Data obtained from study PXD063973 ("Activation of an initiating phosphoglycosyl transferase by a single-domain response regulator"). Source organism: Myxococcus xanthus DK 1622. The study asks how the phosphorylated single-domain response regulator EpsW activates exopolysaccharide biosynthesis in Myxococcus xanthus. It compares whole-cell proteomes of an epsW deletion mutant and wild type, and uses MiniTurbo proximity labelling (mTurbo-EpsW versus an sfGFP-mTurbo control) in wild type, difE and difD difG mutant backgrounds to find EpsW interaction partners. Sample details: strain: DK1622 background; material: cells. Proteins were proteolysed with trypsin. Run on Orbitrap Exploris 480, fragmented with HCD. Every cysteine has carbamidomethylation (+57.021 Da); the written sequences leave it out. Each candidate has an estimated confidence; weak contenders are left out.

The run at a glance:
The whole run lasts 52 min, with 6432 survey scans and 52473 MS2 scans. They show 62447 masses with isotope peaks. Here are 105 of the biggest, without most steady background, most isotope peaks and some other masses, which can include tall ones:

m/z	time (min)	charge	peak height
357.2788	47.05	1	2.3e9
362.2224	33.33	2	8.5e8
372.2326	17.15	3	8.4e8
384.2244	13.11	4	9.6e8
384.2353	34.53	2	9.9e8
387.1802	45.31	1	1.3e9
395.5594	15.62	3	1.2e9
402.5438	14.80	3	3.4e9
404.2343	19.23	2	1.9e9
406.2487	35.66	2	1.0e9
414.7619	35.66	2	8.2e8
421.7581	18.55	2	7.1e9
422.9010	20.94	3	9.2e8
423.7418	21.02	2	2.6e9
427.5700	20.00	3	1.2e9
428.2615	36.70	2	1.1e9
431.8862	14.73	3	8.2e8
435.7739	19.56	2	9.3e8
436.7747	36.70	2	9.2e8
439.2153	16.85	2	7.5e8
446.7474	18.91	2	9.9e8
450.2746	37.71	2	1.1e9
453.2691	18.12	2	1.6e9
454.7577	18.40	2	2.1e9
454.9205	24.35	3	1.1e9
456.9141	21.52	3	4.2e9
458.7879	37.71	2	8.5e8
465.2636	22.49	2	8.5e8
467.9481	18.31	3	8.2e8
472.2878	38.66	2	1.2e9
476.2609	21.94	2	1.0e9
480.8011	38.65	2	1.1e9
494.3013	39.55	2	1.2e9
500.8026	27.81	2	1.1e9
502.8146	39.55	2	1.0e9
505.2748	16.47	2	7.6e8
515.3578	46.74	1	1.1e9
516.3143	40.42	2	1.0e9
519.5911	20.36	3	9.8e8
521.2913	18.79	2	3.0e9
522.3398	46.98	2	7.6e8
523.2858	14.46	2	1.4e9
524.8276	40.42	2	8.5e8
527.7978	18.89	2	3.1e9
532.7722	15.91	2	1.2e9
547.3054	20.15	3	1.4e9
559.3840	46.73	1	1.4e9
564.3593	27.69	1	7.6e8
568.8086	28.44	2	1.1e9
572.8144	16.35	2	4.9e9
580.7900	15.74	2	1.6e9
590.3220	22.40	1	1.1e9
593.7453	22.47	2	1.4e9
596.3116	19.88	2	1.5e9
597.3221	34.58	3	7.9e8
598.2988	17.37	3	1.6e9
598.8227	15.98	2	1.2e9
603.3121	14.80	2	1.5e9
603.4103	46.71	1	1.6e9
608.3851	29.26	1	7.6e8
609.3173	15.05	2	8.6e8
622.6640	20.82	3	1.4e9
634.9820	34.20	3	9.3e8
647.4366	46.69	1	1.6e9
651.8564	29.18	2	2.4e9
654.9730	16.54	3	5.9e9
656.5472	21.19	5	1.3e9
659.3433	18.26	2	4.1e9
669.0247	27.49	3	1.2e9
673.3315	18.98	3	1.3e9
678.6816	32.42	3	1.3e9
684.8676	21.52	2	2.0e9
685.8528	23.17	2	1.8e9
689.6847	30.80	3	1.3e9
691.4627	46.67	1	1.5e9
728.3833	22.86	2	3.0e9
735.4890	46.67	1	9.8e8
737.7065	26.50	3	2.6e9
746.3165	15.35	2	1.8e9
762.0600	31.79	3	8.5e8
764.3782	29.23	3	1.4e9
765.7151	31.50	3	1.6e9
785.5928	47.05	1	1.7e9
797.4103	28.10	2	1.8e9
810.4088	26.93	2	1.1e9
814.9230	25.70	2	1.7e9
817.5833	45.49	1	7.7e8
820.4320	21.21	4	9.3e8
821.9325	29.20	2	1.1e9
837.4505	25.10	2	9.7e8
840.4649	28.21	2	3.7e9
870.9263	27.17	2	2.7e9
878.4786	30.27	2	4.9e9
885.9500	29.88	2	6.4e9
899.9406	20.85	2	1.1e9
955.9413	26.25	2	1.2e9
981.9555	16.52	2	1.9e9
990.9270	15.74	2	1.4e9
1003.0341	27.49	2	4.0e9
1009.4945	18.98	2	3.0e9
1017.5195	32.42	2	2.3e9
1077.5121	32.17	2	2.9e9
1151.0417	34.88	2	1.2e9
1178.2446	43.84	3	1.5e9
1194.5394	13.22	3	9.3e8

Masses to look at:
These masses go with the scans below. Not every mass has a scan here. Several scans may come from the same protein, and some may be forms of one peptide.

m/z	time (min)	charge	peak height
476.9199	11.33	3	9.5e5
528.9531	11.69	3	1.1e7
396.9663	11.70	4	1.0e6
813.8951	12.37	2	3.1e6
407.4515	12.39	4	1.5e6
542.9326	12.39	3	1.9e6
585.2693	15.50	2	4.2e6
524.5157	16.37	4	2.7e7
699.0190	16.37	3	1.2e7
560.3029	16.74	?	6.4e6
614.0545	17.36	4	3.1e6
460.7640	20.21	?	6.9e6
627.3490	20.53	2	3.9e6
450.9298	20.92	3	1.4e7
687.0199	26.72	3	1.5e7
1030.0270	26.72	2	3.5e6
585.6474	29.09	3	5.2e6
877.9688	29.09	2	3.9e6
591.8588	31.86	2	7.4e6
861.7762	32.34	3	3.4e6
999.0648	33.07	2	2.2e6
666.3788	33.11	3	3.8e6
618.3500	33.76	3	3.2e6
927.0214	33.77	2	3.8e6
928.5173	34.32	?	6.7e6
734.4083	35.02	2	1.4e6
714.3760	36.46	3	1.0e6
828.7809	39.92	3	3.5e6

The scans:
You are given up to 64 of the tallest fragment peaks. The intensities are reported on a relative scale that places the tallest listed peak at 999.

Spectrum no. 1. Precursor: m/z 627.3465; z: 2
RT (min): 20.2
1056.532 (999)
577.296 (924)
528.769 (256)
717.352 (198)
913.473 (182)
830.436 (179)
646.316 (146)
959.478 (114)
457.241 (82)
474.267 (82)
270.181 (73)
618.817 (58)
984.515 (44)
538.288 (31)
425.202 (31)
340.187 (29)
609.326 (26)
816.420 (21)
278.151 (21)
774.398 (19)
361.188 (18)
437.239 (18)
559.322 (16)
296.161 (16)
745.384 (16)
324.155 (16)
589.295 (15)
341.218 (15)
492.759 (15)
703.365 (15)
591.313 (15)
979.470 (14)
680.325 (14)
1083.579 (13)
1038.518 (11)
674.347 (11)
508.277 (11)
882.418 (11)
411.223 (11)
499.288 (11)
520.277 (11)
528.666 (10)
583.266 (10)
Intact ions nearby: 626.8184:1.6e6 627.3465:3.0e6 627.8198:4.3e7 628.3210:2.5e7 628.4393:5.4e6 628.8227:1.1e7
Matches:
  VAVAPAADAAELR [high, 90%]
Matched peaks:
b3: 270.181
b4: 341.218
y9(2+): 457.241
y10(2+): 492.759
y5: 559.322
y6: 674.347
y7: 745.384
y8: 816.420
y9: 913.473
y10: 984.515
y11: 1083.579

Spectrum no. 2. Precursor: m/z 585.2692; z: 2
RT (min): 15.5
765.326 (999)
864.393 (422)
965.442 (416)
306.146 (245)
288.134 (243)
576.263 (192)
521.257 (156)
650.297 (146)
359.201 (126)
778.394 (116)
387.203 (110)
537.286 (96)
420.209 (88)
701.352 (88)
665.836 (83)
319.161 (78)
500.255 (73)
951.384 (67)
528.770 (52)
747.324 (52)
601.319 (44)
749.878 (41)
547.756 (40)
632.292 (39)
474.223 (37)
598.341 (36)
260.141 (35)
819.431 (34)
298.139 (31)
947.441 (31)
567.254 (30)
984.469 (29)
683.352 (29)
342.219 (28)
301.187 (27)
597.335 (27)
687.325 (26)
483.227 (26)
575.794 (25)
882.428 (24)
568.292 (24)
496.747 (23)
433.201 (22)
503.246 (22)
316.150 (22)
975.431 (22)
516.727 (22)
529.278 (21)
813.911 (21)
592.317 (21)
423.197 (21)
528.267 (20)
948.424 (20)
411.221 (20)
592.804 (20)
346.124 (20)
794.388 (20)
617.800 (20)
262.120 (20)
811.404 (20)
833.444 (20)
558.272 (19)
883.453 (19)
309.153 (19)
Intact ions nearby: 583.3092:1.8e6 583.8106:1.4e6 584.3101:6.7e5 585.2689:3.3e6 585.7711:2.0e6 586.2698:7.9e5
Matches:
  GFTVDETTDGK [very high, 99%]
Matched peaks:
b3-H2O: 288.134
internal-TVD-H2O: 298.139
b3: 306.146
internal-TVD: 316.150
y3: 319.161
internal-DET: 346.124
b4-H2O: 387.203
y4: 420.209
y9-H2O(2+): 474.223
y9(2+): 483.227
y5-H2O: 503.246
y5: 521.257
y10-H2O(2+): 547.756
precursor-H2O(2+): 576.263
y6-H2O: 632.292
y6: 650.297
y7: 765.326
y8: 864.393
y9-NH3: 948.424
y9: 965.442

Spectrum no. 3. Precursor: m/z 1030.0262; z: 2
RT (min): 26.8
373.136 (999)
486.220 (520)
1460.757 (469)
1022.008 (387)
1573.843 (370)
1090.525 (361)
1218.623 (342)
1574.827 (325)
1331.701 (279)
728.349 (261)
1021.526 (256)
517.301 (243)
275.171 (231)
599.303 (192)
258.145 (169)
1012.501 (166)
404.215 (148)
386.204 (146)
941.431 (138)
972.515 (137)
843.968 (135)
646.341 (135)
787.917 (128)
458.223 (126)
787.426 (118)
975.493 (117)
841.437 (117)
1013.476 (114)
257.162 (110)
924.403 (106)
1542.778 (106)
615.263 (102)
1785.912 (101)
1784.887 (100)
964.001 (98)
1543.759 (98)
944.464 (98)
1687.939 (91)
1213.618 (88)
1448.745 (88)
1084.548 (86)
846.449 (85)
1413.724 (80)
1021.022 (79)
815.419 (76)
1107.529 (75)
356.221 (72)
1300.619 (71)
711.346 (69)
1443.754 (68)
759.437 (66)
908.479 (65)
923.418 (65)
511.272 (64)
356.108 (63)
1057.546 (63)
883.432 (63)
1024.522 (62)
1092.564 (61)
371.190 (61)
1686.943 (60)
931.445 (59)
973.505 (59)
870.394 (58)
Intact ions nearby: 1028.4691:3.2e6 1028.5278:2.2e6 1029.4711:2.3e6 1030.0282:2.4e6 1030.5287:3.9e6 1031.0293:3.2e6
Matches:
  DQEIIELKDESLELEQK [very high, 99%]
Matched peaks:
y2-H2O: 257.162
y2-NH3: 258.145
y2: 275.171
b3-NH3: 356.108
internal-EII: 356.221
internal-QEI: 371.190
b3: 373.136
y3-H2O: 386.204
y3: 404.215
a4: 458.223
b4: 486.220
y4: 517.301
b5: 599.303
y5: 646.341
b6: 728.349
y6: 759.437
y13(2+): 787.426
b7: 841.437
y14(2+): 843.968
y7: 846.449
y15(2+): 908.479
y16-NH3(2+): 964.001
y16(2+): 972.515
y8: 975.493
precursor-H2O(2+): 1021.022
precursor-NH3(2+): 1021.526
b9: 1084.548
y9: 1090.525
b10: 1213.618
y10: 1218.623
b11: 1300.619
y11: 1331.701
b12: 1413.724
y12: 1460.757
b13: 1542.778
y13: 1573.843
y14: 1686.943
y14+i: 1687.939
b15: 1784.887

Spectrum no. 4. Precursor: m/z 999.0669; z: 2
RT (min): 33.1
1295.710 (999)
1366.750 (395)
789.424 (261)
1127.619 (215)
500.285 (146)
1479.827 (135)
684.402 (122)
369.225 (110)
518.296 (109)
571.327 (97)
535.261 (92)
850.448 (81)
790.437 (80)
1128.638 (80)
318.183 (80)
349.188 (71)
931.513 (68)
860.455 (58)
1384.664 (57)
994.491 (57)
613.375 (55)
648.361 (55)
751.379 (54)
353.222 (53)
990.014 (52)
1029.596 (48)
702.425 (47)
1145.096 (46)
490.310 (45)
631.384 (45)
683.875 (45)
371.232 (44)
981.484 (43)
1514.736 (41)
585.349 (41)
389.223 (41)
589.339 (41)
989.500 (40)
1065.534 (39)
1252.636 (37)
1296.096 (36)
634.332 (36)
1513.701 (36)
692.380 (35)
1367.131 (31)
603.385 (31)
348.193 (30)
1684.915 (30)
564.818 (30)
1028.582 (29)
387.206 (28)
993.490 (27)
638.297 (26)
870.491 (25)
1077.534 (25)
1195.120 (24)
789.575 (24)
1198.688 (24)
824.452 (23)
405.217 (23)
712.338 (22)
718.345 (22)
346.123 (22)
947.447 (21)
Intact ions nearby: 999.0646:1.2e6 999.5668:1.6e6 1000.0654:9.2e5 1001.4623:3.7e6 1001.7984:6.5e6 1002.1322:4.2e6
Matches:
  TVIGFIAPAPVAAPPPEPPR [very high, 99%]
Matched peaks:
internal-IGF: 318.183
b4-H2O: 353.222
y3: 369.225
b4: 371.232
b5-H2O: 500.285
b5: 518.296
a6: 603.385
b6-H2O: 613.375
b6: 631.384
y13(2+): 648.361
y14(2+): 683.875
b7-H2O: 684.402
y6: 692.380
b7: 702.425
y7: 789.424
y8: 860.455
b9: 870.491
y9: 931.513
y11: 1127.619
y13: 1295.710
y14: 1366.750
y15: 1479.827

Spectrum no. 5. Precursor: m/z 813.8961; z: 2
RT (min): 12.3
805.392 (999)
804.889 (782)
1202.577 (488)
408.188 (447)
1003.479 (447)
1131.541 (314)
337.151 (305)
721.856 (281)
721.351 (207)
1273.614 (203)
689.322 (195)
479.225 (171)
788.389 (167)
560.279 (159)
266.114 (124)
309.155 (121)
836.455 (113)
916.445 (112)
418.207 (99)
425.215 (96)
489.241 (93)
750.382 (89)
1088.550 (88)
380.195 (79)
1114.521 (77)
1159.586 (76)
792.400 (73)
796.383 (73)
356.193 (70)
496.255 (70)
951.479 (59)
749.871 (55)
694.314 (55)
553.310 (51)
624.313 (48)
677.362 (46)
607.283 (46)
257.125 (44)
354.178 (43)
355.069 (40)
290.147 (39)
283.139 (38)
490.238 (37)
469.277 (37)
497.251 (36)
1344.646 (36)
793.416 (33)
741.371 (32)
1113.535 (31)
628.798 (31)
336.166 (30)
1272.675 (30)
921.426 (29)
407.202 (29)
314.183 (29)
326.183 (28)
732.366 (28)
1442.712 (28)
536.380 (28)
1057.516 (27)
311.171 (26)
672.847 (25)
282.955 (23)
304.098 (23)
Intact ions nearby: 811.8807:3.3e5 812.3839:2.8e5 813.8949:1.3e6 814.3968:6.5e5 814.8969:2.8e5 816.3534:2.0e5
Matches:
  QGPAAAQSQVEAAQDR [very high, 99%]
Matched peaks:
b3-NH3: 266.114
b3: 283.139
y2: 290.147
internal-PAAA: 311.171
a4: 326.183
b4-H2O: 336.166
b4-NH3: 337.151
b4: 354.178
b5-H2O: 407.202
b5-NH3: 408.188
y3: 418.207
b5: 425.215
b6-NH3: 479.225
y4: 489.241
b6: 496.255
y5: 560.279
b7-NH3: 607.283
b7: 624.313
y12-NH3(2+): 628.798
y6: 689.322
b8-NH3: 694.314
y14(2+): 721.351
y14(2+)+i: 721.856
y15(2+): 749.871
y7: 788.389
precursor-H2O(2+): 804.889
precursor-NH3(2+): 805.392
y8: 916.445
y9: 1003.479
y10-H2O: 1113.535
y10-NH3: 1114.521
y10: 1131.541
y11: 1202.577
y12: 1273.614
y13: 1344.646

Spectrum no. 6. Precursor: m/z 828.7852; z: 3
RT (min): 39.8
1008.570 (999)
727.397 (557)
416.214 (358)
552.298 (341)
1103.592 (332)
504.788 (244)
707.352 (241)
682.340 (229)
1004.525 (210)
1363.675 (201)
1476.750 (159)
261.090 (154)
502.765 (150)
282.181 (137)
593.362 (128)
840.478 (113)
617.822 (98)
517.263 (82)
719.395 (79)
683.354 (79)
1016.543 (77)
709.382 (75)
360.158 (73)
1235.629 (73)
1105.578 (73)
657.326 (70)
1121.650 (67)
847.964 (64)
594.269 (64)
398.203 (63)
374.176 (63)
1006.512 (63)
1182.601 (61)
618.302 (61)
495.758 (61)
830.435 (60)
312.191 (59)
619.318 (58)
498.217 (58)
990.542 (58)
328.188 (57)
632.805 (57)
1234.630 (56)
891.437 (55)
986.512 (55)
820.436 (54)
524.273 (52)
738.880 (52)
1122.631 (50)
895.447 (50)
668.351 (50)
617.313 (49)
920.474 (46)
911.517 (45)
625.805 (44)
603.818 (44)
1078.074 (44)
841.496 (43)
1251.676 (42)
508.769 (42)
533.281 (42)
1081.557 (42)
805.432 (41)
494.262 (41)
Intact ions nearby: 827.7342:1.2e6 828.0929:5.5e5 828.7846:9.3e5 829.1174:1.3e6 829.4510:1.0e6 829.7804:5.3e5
Matches:
  LPEHMVPSLVMELPALPLTPN(deam)GK [high, 85%]
Matched peaks:
internal-ME: 261.090
internal-LPA: 282.181
a3: 312.191
internal-VME: 360.158
internal-MEL: 374.176
y4-H2O: 398.203
y4: 416.214
b9(2+): 502.765
y10(2+): 504.788
y5: 517.263
internal-PLTPN(deam): 524.273
b10(2+): 552.298
internal-PALPLT: 593.362
internal-PEHMV: 594.269
b11(2+): 617.822
internal-PSLVME: 657.326
b12(2+): 682.340
b6: 707.352
y7-H2O: 709.382
y7: 727.397
b13(2+): 738.880
y8: 840.478
b8: 891.437
y9: 911.517
b9-H2O: 986.512
b9: 1004.525
y10: 1008.570
b10: 1103.592
y11: 1121.650
b11: 1234.630
b11+i: 1235.629
b12: 1363.675
b13: 1476.750

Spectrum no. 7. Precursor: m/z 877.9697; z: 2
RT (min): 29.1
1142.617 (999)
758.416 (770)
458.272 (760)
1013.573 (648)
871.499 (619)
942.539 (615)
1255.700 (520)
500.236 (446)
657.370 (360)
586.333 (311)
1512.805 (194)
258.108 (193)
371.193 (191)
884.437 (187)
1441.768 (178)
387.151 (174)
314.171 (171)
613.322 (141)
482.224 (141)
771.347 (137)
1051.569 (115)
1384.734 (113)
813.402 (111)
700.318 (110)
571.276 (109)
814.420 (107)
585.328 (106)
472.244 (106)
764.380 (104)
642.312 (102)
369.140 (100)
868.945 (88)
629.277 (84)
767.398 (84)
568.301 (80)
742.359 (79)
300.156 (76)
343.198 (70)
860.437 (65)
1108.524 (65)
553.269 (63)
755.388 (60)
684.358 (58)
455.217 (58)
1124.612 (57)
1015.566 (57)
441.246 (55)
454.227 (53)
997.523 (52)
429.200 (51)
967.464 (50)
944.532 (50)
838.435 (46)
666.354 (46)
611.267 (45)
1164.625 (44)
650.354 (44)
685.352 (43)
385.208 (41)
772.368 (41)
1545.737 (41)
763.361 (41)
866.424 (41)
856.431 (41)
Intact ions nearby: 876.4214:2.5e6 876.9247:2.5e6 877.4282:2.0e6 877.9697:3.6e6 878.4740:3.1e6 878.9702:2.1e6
Matches:
  IEAGEIEAALTAQPSVR [very high, 99%]
Matched peaks:
internal-EAG: 258.108
internal-GEI: 300.156
b3: 314.171
a4: 343.198
b4: 371.193
internal-IEAA: 385.208
internal-EAGE: 387.151
internal-GEIE: 429.200
y4-NH3: 441.246
y4: 458.272
a5: 472.244
b5-H2O: 482.224
b5: 500.236
a6: 585.328
y5: 586.333
b6: 613.322
y6: 657.370
y13-NH3(2+): 684.358
b7: 742.359
y7: 758.416
b8: 813.402
b9-H2O: 866.424
y8: 871.499
b9: 884.437
y9: 942.539
b10: 997.523
y10: 1013.573
y11-H2O: 1124.612
y11: 1142.617
y12: 1255.700
y13: 1384.734
y14: 1441.768
y15: 1512.805

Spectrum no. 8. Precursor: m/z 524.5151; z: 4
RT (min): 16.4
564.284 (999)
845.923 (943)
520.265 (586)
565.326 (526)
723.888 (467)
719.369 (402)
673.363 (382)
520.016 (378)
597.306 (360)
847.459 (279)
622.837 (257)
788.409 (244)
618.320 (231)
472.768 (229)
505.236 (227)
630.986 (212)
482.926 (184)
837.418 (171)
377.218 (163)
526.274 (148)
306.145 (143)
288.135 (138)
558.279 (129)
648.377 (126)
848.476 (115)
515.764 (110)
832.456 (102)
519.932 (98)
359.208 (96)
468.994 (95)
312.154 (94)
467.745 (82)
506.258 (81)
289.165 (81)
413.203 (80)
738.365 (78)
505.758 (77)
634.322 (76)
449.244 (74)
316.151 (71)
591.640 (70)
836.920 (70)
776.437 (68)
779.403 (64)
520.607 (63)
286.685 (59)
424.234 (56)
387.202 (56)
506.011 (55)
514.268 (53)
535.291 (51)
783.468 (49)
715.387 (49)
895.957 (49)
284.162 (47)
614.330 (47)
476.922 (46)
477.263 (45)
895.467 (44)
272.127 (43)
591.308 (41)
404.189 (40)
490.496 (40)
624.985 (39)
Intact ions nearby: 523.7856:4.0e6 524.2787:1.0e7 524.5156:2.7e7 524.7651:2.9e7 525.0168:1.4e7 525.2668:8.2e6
Matches:
  GFTVDETTDGKGSVEQIRR [very high, 99%]
Matched peaks:
y4(2+): 286.685
b3-H2O: 288.135
b3: 306.145
internal-TVD: 316.151
y10(3+): 377.218
b4-H2O: 387.202
y12(3+): 449.244
y8(2+): 472.768
y13(3+): 482.926
precursor-H2O(4+): 520.016
precursor-H2O(4+)+i: 520.265
y15(3+): 564.284
y10(2+): 565.326
y16(3+): 597.306
y11-NH3(2+): 614.330
y11(2+): 622.837
y17(3+): 630.986
y12(2+): 673.363
y13(2+): 723.888
y14-H2O(2+): 779.403
y14(2+): 788.409
y15-H2O(2+): 836.920
y15(2+): 845.923
Probable second peptide in the scan: AEAQLM(ox)LQK, charge 2, m/z 524.28; its peaks: b3 272.127, y4 535.291, y5 648.377, y6 776.437

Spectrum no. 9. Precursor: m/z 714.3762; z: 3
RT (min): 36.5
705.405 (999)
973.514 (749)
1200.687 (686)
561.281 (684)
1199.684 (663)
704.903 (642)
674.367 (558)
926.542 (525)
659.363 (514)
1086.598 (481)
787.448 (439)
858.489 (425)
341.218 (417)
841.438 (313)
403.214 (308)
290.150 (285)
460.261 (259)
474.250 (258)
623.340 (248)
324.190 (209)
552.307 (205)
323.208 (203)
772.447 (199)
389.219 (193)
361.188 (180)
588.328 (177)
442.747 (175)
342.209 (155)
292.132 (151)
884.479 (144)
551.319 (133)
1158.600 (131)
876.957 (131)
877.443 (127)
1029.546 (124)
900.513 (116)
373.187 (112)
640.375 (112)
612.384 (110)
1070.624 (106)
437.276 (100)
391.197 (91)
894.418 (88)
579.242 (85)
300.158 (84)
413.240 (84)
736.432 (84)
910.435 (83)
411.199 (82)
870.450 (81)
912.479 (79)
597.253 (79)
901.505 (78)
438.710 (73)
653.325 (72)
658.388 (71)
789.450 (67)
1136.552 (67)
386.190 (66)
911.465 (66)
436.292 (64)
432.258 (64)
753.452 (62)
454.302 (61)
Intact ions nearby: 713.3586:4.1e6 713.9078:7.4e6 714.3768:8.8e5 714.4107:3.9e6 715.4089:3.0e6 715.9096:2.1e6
Matches:
  AAFVAPQGQLEEQIAQVWR [very high, 99%]
Matched peaks:
b3: 290.150
b4: 389.219
a5: 432.258
b5: 460.261
y4: 588.328
y5: 659.363
y6: 772.447
y14(2+): 841.438
b9: 870.450
y15(2+): 876.957
y7: 900.513
y8: 1029.546
y9: 1158.600

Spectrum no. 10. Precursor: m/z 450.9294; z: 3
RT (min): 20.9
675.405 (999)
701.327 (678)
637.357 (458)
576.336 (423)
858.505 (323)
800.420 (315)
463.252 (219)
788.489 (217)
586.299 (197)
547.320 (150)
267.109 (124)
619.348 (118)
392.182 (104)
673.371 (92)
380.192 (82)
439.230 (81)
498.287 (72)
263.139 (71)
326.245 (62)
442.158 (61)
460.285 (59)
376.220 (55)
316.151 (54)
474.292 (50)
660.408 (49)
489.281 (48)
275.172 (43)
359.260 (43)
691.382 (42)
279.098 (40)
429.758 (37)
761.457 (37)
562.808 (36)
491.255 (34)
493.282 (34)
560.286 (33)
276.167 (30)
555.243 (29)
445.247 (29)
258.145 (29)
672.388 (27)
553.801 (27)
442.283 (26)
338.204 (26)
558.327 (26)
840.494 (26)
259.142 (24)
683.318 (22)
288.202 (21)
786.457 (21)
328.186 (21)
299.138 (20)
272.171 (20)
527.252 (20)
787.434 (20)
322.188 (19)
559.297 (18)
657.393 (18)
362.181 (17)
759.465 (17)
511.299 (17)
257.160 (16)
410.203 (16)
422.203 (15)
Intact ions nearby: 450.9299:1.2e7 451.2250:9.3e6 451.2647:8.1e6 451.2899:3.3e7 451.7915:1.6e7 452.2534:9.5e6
Matches:
  LLEHPTISTLAR [very high, 99%]
Matched peaks:
y6-NH3(2+): 322.188
b3-H2O: 338.204
internal-LEH-H2O: 362.181
internal-LEH: 380.192
y8(2+): 429.758
y4-H2O: 442.283
precursor-NH3(3+): 445.247
y4: 460.285
y9-H2O(2+): 489.281
b4: 493.282
y9(2+): 498.287
y5: 547.320
y10-H2O(2+): 553.801
y10(2+): 562.808
y11(2+): 619.348
y6: 660.408
b6-H2O: 673.371
b6: 691.382
y7: 761.457
b7-H2O: 786.457
y8-H2O: 840.494
y8: 858.505
Probable second peptide in the scan: LLVLSTQK, charge 2, m/z 451.29; its peaks: y2 275.172, b3 326.245, y3 376.220, y4 463.252, y5 576.336, y6 675.405, y7 788.489

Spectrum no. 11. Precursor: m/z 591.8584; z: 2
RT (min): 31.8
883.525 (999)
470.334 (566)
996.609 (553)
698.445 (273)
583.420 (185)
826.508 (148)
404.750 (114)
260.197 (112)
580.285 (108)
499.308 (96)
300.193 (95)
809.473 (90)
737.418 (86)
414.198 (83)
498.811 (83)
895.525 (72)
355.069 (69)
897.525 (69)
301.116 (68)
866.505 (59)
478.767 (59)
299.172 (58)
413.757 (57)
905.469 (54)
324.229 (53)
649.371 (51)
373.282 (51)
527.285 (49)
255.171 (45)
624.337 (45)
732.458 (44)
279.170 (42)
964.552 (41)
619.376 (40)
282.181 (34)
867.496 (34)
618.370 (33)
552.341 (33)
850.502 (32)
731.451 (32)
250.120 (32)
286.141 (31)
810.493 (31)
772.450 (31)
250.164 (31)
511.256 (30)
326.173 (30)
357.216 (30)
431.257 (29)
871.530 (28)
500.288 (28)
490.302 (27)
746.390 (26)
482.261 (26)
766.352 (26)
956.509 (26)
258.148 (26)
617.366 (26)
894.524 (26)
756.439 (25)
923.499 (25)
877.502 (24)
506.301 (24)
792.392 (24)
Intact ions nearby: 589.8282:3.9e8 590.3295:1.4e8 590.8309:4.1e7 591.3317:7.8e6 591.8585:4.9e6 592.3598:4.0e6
Matches:
  SVLGQDLPLLK [very high, 99%]
Matched peaks:
y2: 260.197
b3-H2O: 282.181
internal-LGQ: 299.172
b3: 300.193
internal-GQD: 301.116
internal-LPL: 324.229
internal-DLP: 326.173
b4: 357.216
y3: 373.282
y7-H2O(2+): 404.750
y7(2+): 413.757
internal-LGQD: 414.198
y4: 470.334
y9-NH3(2+): 490.302
y9(2+): 498.811
y9(2+)+i: 499.308
y5: 583.420
y6: 698.445
y7-NH3: 809.473
y7: 826.508
y8-NH3: 866.505
y8: 883.525
y9: 996.609

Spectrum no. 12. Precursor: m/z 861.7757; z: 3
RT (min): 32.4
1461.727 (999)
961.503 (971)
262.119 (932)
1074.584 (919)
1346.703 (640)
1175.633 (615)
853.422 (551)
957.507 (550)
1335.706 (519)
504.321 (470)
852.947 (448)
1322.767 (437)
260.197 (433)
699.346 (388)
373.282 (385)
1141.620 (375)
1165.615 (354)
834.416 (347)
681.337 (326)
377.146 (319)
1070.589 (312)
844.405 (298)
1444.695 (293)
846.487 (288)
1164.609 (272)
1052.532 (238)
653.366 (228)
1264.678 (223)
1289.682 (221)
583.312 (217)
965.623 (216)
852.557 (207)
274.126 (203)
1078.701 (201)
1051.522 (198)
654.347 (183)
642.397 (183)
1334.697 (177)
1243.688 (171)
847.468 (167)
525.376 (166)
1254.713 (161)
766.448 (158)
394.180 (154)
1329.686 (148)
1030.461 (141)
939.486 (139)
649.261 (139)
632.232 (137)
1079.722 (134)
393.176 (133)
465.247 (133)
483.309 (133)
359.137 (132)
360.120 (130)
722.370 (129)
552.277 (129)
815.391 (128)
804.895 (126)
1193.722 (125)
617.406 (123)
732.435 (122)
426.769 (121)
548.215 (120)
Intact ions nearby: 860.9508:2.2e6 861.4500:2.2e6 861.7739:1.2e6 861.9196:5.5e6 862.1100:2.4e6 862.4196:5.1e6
Matches:
  KALVIAQQLLDEPASSVADDASEAAA [low, 60%]
Matched peaks:
b8(2+): 426.769
b9(2+): 483.309
b5: 525.376
b12-NH3(2+): 653.366
b9: 965.623
b10: 1078.701
b11: 1193.722
b12: 1322.767

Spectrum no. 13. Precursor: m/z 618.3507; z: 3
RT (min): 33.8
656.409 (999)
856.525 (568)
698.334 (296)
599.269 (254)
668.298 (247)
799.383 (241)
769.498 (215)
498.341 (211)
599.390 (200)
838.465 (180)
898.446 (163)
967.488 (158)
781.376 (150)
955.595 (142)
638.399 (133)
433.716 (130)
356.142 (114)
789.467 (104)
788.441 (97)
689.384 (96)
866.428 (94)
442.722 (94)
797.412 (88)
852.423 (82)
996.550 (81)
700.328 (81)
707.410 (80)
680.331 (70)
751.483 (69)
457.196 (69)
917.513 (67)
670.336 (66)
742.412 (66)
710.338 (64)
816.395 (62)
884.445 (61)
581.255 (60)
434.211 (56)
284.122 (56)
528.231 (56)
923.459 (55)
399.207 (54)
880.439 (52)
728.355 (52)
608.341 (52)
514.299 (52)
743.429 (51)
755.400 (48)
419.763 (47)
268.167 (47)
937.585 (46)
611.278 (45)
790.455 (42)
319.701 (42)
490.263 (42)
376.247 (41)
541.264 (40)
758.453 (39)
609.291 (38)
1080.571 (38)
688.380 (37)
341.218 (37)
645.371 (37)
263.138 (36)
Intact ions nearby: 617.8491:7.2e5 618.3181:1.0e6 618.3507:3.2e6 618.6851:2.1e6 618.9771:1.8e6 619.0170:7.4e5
Matches:
  VTPEETAAVVSIGTPLLR [high, 90%]
Matched peaks:
y6-H2O(2+): 319.701
internal-AAVV: 341.218
y7-H2O(2+): 376.247
y8-H2O(2+): 419.763
internal-TPEE: 457.196
y4: 498.341
internal-PEETA: 528.231
internal-PEETAA: 599.269
y5: 599.390
y6-H2O: 638.399
y6: 656.409
b7-H2O: 710.338
b7: 728.355
y7-H2O: 751.483
y7: 769.498
b8-H2O: 781.376
b8: 799.383
y8: 856.525
b9-H2O: 880.439
b9: 898.446
y9-H2O: 937.585
y9: 955.595
Probable second peptide in the scan: AAYGAVPDALAALGYDSAR, charge 3, m/z 617.98; its peaks: y5 611.278, y6 668.298, b9 816.395, y8 852.423, y9 923.459

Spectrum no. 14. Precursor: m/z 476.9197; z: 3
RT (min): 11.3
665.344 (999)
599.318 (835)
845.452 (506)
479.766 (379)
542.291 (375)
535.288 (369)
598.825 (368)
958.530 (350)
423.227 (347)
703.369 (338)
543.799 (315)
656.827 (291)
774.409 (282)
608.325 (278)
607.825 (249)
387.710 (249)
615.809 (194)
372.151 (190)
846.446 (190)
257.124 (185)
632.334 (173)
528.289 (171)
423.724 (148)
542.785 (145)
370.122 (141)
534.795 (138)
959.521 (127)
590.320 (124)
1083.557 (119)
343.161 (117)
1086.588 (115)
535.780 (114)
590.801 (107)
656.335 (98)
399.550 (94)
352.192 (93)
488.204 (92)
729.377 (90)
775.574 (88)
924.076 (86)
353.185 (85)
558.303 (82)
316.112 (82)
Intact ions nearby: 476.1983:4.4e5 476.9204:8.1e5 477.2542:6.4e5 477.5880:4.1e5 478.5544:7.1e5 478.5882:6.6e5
Matches:
  VDQQLAAAKEEAR [very high, 99%]
Matched peaks:
internal-QQ: 257.124
b3: 343.161
y6(2+): 352.192
internal-DQQ: 372.151
y7(2+): 387.710
y8(2+): 423.227
y9(2+): 479.766
y10-H2O(2+): 534.795
y10-NH3(2+): 535.288
y10(2+): 543.799
y11-H2O(2+): 598.825
y11-NH3(2+): 599.318
y11(2+): 607.825
y11(2+)+i: 608.325
y5: 632.334
y12-H2O(2+): 656.335
y12-NH3(2+): 656.827
y12(2+): 665.344
y6: 703.369
y7: 774.409
y8: 845.452
y9: 958.530
y10: 1086.588

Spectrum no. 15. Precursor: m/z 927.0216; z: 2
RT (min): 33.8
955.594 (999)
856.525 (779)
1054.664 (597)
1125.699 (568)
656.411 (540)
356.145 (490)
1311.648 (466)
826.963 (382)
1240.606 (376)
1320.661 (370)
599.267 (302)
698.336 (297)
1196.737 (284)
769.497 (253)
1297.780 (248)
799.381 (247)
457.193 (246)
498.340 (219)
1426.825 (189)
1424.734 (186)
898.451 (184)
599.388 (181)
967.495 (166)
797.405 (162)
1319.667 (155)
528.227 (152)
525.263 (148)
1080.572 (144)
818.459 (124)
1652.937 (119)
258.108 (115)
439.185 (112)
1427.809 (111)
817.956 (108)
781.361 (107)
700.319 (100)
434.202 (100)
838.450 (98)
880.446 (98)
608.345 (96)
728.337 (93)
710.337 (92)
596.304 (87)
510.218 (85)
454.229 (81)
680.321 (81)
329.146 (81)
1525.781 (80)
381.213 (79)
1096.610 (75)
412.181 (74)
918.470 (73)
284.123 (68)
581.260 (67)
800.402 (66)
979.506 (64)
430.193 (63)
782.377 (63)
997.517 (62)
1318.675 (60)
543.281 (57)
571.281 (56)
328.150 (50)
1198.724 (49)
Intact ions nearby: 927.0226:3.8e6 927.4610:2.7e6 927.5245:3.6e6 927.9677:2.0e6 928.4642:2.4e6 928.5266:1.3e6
The same neutral mass as scan 13, in a different charge state and at about the same time. The peaks in common include scan 13's b8, b9, y4, y5, y6, y7, y8 and y9.
Matches:
  VTPEETAAVVSIGTPLLR [very high, 99%]
Matched peaks:
internal-TPE: 328.150
internal-PEE: 356.145
internal-TPEE: 457.193
y4: 498.340
internal-PEETA: 528.227
internal-PEETAA: 599.267
y5: 599.388
y6: 656.411
b7-H2O: 710.337
y7: 769.497
b8: 799.381
y16-H2O(2+): 817.956
y16-NH3(2+): 818.459
y16(2+): 826.963
y8: 856.525
b9-H2O: 880.446
b9: 898.451
y9: 955.594
b10-H2O: 979.506
b10: 997.517
y10: 1054.664
y11: 1125.699
y12: 1196.737
y13: 1297.780
y14: 1426.825
y16: 1652.937

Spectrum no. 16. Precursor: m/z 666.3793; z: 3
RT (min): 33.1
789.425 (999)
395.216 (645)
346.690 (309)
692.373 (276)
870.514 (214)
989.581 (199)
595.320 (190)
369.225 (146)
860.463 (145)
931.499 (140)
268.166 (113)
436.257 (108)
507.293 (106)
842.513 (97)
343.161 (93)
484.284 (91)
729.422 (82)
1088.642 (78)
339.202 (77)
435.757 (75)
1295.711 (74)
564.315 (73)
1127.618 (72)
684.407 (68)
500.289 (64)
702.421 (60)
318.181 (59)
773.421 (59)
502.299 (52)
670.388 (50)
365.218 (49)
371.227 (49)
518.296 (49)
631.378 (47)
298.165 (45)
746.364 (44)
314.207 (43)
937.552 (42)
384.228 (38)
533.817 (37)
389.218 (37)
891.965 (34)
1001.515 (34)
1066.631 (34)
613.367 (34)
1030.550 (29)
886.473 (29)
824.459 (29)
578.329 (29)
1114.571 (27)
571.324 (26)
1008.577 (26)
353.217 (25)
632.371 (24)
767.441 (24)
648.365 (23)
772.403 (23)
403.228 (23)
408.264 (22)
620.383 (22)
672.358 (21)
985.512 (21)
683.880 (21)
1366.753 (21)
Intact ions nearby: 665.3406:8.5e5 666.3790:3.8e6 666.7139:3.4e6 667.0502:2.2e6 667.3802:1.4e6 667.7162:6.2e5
The same neutral mass as scan 4, in a different charge state and at about the same time. The peaks in common include scan 4's y7, y8, y9, y11, y13, y13(2+), y14 and y14(2+).
Matches:
  TVIGFIAPAPVAAPPPEPPR [very high, 99%]
Matched peaks:
internal-APV: 268.166
y5(2+): 298.165
b3: 314.207
internal-IGF: 318.181
internal-APVA: 339.202
y6(2+): 346.690
b4-H2O: 353.217
internal-PAPV: 365.218
y3: 369.225
b4: 371.227
internal-GFIA: 389.218
y7(2+): 395.216
internal-PAPVA: 436.257
b5-H2O: 500.289
internal-PAPVAA: 507.293
b5: 518.296
y11(2+): 564.315
y5: 595.320
b6-H2O: 613.367
b6: 631.378
y13(2+): 648.365
y14(2+): 683.880
b7-H2O: 684.407
y6: 692.373
b7: 702.421
y7-NH3: 772.403
y7: 789.425
y8: 860.463
b9: 870.514
y9: 931.499
b11: 1066.631
y11: 1127.618
y13: 1295.711
y14: 1366.753
Probable second peptide in the scan: NEVFLNIVEVR, charge 2, m/z 666.37; its peaks: b3 343.161, y3 403.228, y4 502.299, y6 729.422, y7 842.513, y8 989.581, y9 1088.642

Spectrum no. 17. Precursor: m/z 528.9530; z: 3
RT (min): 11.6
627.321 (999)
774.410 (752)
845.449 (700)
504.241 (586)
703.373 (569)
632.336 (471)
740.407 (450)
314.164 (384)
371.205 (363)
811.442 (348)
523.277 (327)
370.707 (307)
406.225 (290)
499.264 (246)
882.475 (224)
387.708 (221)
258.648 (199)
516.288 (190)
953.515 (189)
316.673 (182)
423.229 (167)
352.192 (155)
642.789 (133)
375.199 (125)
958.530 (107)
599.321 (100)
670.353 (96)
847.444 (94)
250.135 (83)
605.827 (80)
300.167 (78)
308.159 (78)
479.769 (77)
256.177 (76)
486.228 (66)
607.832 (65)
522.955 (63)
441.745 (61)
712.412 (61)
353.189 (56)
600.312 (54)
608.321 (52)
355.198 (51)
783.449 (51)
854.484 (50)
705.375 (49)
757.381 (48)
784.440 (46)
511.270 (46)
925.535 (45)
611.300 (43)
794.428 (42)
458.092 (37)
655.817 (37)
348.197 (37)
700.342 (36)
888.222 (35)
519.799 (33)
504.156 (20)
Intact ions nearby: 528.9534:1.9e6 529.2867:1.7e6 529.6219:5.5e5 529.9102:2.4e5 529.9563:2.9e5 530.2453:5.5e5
Relative to scan 14, this peptide measures about 156.10 Da heavier. The peaks in common include that scan's y6(2+), y7, y7(2+), y8, y8(2+), y9, y9(2+) and y11(2+). Moved by the same mass: that scan's b3 to 499.264 (b4 here).
Matches:
  RVDQQLAAAKEEAR [very high, 99%]
Matched peaks:
b4(2+): 250.135
b2: 256.177
y5-NH3(2+): 308.159
b5(2+): 314.164
y5(2+): 316.673
y6(2+): 352.192
b3-H2O: 353.189
b6(2+): 370.707
b3: 371.205
y3: 375.199
y7(2+): 387.708
b7(2+): 406.225
y8(2+): 423.229
b8(2+): 441.745
y9(2+): 479.769
y4-H2O: 486.228
b4: 499.264
y4: 504.241
precursor-H2O(3+): 522.955
precursor-NH3(3+): 523.277
y11-NH3(2+): 599.321
b11(2+): 605.827
y11(2+): 607.832
b5: 627.321
y5: 632.336
b12(2+): 670.353
y6: 703.373
a6: 712.412
b6: 740.407
y7-NH3: 757.381
y7: 774.410
a7: 783.449
b7: 811.442
y8: 845.449
a8: 854.484
b8: 882.475
b9: 953.515
y9: 958.530

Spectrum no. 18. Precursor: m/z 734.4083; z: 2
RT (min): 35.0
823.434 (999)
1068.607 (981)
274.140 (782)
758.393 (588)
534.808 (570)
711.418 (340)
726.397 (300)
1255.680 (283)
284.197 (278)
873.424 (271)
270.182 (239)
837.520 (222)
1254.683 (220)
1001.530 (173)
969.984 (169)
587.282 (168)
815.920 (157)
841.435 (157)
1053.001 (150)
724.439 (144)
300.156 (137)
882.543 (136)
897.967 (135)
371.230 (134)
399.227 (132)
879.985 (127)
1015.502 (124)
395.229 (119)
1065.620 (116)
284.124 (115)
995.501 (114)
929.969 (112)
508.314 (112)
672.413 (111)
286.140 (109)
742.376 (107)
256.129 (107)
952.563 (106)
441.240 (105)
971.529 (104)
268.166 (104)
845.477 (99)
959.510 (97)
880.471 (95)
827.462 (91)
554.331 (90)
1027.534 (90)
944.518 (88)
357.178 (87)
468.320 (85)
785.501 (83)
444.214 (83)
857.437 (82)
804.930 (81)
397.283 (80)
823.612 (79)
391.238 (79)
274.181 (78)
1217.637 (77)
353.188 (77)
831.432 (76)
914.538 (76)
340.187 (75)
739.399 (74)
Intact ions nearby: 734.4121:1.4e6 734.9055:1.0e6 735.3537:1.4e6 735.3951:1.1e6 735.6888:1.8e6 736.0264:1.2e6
Matches:
  ALVIAQQLLDEPAS [very high, 99%]
Matched peaks:
y3-H2O: 256.129
y3: 274.140
b3: 284.197
b4: 397.283
b5: 468.320
b7: 724.439
b8: 837.520
b10: 1065.620

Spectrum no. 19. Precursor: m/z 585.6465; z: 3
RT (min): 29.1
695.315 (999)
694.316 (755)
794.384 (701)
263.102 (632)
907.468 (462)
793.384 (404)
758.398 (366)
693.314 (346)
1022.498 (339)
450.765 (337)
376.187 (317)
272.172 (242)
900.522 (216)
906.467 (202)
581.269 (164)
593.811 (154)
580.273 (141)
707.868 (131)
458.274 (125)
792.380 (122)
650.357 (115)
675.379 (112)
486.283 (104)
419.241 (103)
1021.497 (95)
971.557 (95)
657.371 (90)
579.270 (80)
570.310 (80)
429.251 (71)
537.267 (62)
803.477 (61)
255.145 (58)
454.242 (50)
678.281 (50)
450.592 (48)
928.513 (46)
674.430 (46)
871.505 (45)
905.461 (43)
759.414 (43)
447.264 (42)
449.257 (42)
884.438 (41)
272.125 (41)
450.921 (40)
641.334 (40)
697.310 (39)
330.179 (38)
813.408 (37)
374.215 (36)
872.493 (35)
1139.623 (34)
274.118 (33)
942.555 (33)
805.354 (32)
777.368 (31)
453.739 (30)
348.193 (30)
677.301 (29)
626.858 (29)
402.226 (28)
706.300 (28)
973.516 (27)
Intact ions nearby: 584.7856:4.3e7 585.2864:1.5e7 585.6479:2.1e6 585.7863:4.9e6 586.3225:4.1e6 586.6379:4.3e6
Same neutral mass as scan 7, in a different charge state and at about the same time. The peaks in common include scan 7's b8, b9, y4, y6, y8 and y9.
Matches:
  IEAGEIEAALTAQPSVR [high, 90%]
Matched peaks:
y4: 458.274
y6: 657.371
b8: 813.408
y8: 871.505
b9: 884.438
y9: 942.555
Probable second peptide in the scan: AEAPEMVALLK, charge 2, m/z 586.32; its peaks: b3 272.125, y6 674.430, y7 803.477, y8 900.522

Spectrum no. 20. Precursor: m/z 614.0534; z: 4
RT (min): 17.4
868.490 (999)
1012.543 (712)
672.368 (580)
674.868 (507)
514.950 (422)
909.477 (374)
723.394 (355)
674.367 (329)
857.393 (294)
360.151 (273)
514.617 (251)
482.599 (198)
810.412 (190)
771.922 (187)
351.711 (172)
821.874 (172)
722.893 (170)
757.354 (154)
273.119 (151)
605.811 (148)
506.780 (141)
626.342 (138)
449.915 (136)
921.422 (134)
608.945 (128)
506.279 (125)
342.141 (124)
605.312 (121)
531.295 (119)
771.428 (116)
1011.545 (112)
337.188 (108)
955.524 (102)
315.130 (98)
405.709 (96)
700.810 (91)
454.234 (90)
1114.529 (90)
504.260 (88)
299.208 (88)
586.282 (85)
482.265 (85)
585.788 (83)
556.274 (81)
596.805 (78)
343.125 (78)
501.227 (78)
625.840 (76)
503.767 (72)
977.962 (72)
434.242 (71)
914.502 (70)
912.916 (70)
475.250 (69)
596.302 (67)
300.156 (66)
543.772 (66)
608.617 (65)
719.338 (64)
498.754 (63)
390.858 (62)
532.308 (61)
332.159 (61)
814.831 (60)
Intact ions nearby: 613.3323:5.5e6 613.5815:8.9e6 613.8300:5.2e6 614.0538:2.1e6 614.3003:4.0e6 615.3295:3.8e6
Matches:
  AKVAELQAELDDSRGAASHAEER [high, 90%]
Matched peaks:
b3: 299.208
y11(3+): 390.858
b5-NH3: 482.265
y11(2+): 585.788
y13(2+): 700.810
y14(2+): 757.354
y15(2+): 821.874
y16(2+): 857.393
y17-NH3(2+): 912.916
y17(2+): 921.422
y18(2+): 977.962
Probable second peptide in the scan: SQGSPVPESLAR, charge 2, m/z 614.32; its peaks: b3 273.119, b4 360.151, b6 556.274, y6 672.368, y8 868.490, y9 955.524, y10 1012.543

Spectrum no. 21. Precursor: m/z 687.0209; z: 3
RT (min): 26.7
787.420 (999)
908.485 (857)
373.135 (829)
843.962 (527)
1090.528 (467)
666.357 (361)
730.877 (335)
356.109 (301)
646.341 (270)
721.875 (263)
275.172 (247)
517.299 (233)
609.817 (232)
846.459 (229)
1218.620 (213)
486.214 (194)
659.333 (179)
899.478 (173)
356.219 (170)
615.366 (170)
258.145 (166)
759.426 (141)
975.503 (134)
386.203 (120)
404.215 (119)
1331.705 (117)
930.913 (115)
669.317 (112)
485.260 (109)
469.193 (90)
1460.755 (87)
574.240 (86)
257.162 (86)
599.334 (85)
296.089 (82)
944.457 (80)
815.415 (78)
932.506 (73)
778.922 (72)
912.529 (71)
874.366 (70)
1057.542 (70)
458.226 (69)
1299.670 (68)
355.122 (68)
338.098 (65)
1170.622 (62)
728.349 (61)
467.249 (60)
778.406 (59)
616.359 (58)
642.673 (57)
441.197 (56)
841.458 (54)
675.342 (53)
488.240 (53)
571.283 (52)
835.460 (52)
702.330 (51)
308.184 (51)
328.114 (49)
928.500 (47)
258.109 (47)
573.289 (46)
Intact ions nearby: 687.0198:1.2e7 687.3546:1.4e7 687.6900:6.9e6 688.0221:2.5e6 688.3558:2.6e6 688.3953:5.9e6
The same neutral mass as scan 3, in a different charge state and at about the same time. The peaks in common include scan 3's y8, y9, y10, y11, y12, y13(2+), y14(2+) and y15(2+).
Matches:
  DQEIIELKDESLELEQK [very high, 99%]
Matched peaks:
y2-H2O: 257.162
internal-QE: 258.109
y2-NH3: 258.145
y2: 275.172
b3-H2O: 355.122
b3-NH3: 356.109
internal-EII: 356.219
b3: 373.135
y3-H2O: 386.203
y3: 404.215
b4-NH3: 469.193
internal-EIIE: 485.260
y4: 517.299
y10(2+): 609.817
y5: 646.341
y11(2+): 666.357
y12-H2O(2+): 721.875
b6: 728.349
y12(2+): 730.877
y6: 759.426
y13(2+): 787.420
y14(2+): 843.962
y7: 846.459
y15-H2O(2+): 899.478
y15(2+): 908.485
y8: 975.503
y9: 1090.528
y10: 1218.620
y11: 1331.705
y12: 1460.755

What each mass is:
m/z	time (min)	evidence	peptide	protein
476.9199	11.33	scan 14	VDQQLAAAKEEAR	frzS
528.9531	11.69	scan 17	RVDQQLAAAKEEAR	frzS
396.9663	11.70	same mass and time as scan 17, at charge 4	RVDQQLAAAKEEAR	frzS
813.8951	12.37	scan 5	QGPAAAQSQVEAAQDR	Non-ribosomal peptide synthase (Q1D3S3)
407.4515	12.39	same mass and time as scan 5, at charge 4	QGPAAAQSQVEAAQDR	Non-ribosomal peptide synthase (Q1D3S3)
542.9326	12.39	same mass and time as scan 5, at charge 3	QGPAAAQSQVEAAQDR	Non-ribosomal peptide synthase (Q1D3S3)
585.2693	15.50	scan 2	GFTVDETTDGK	frzS
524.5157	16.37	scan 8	GFTVDETTDGKGSVEQIRR	frzS
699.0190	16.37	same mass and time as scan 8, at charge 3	GFTVDETTDGKGSVEQIRR	frzS
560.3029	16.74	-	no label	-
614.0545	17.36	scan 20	AKVAELQAELDDSRGAASHAEER	frzS
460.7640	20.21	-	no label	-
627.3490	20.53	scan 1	VAVAPAADAAELR	frzS
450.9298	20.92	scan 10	LLEHPTISTLAR	Non-ribosomal peptide synthase (Q1D3S3)
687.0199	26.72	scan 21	DQEIIELKDESLELEQK	frzS
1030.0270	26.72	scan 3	DQEIIELKDESLELEQK	frzS
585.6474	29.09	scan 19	IEAGEIEAALTAQPSVR	Non-ribosomal peptide synthase (Q1D3S3)
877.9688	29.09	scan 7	IEAGEIEAALTAQPSVR	Non-ribosomal peptide synthase (Q1D3S3)
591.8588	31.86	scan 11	SVLGQDLPLLK	Non-ribosomal peptide synthase (Q1D3S3)
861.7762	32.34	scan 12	KALVIAQQLLDEPASSVADDASEAAA (uncertain)	frzS, if the peptide is right
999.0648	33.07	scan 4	TVIGFIAPAPVAAPPPEPPR	frzS
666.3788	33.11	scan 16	TVIGFIAPAPVAAPPPEPPR	frzS
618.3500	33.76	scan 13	VTPEETAAVVSIGTPLLR	Non-ribosomal peptide synthase (Q1D3S3)
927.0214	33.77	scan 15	VTPEETAAVVSIGTPLLR	Non-ribosomal peptide synthase (Q1D3S3)
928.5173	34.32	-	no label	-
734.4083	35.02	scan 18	ALVIAQQLLDEPAS	frzS
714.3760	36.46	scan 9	AAFVAPQGQLEEQIAQVWR	Non-ribosomal peptide synthase (Q1D3S3)
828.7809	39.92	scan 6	LPEHMVPSLVMELPALPLTPN(deam)GK	Non-ribosomal peptide synthase (Q1D3S3)

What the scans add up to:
- Scans 1, 2, 3, 4, 8, 14, 16, 17, 18, 20 and 21: 9 peptides of Response regulator FrzS (frzS, Q1D4U9). These scans cover residues 26-44, 232-251, 272-284, 288-310, 364-380, 411-424 and 538-551 of its 562 residues. Scan 12 may belong here too.
- Scans 5, 6, 7, 9, 10, 11, 13, 15 and 19: 7 peptides of Non-ribosomal peptide synthase (MXAN_4532, Q1D3S3). These scans cover residues 1844-1861, 1949-1965, 2006-2028, 2045-2063, 2096-2118 and 2122-2137 of its 2154 residues.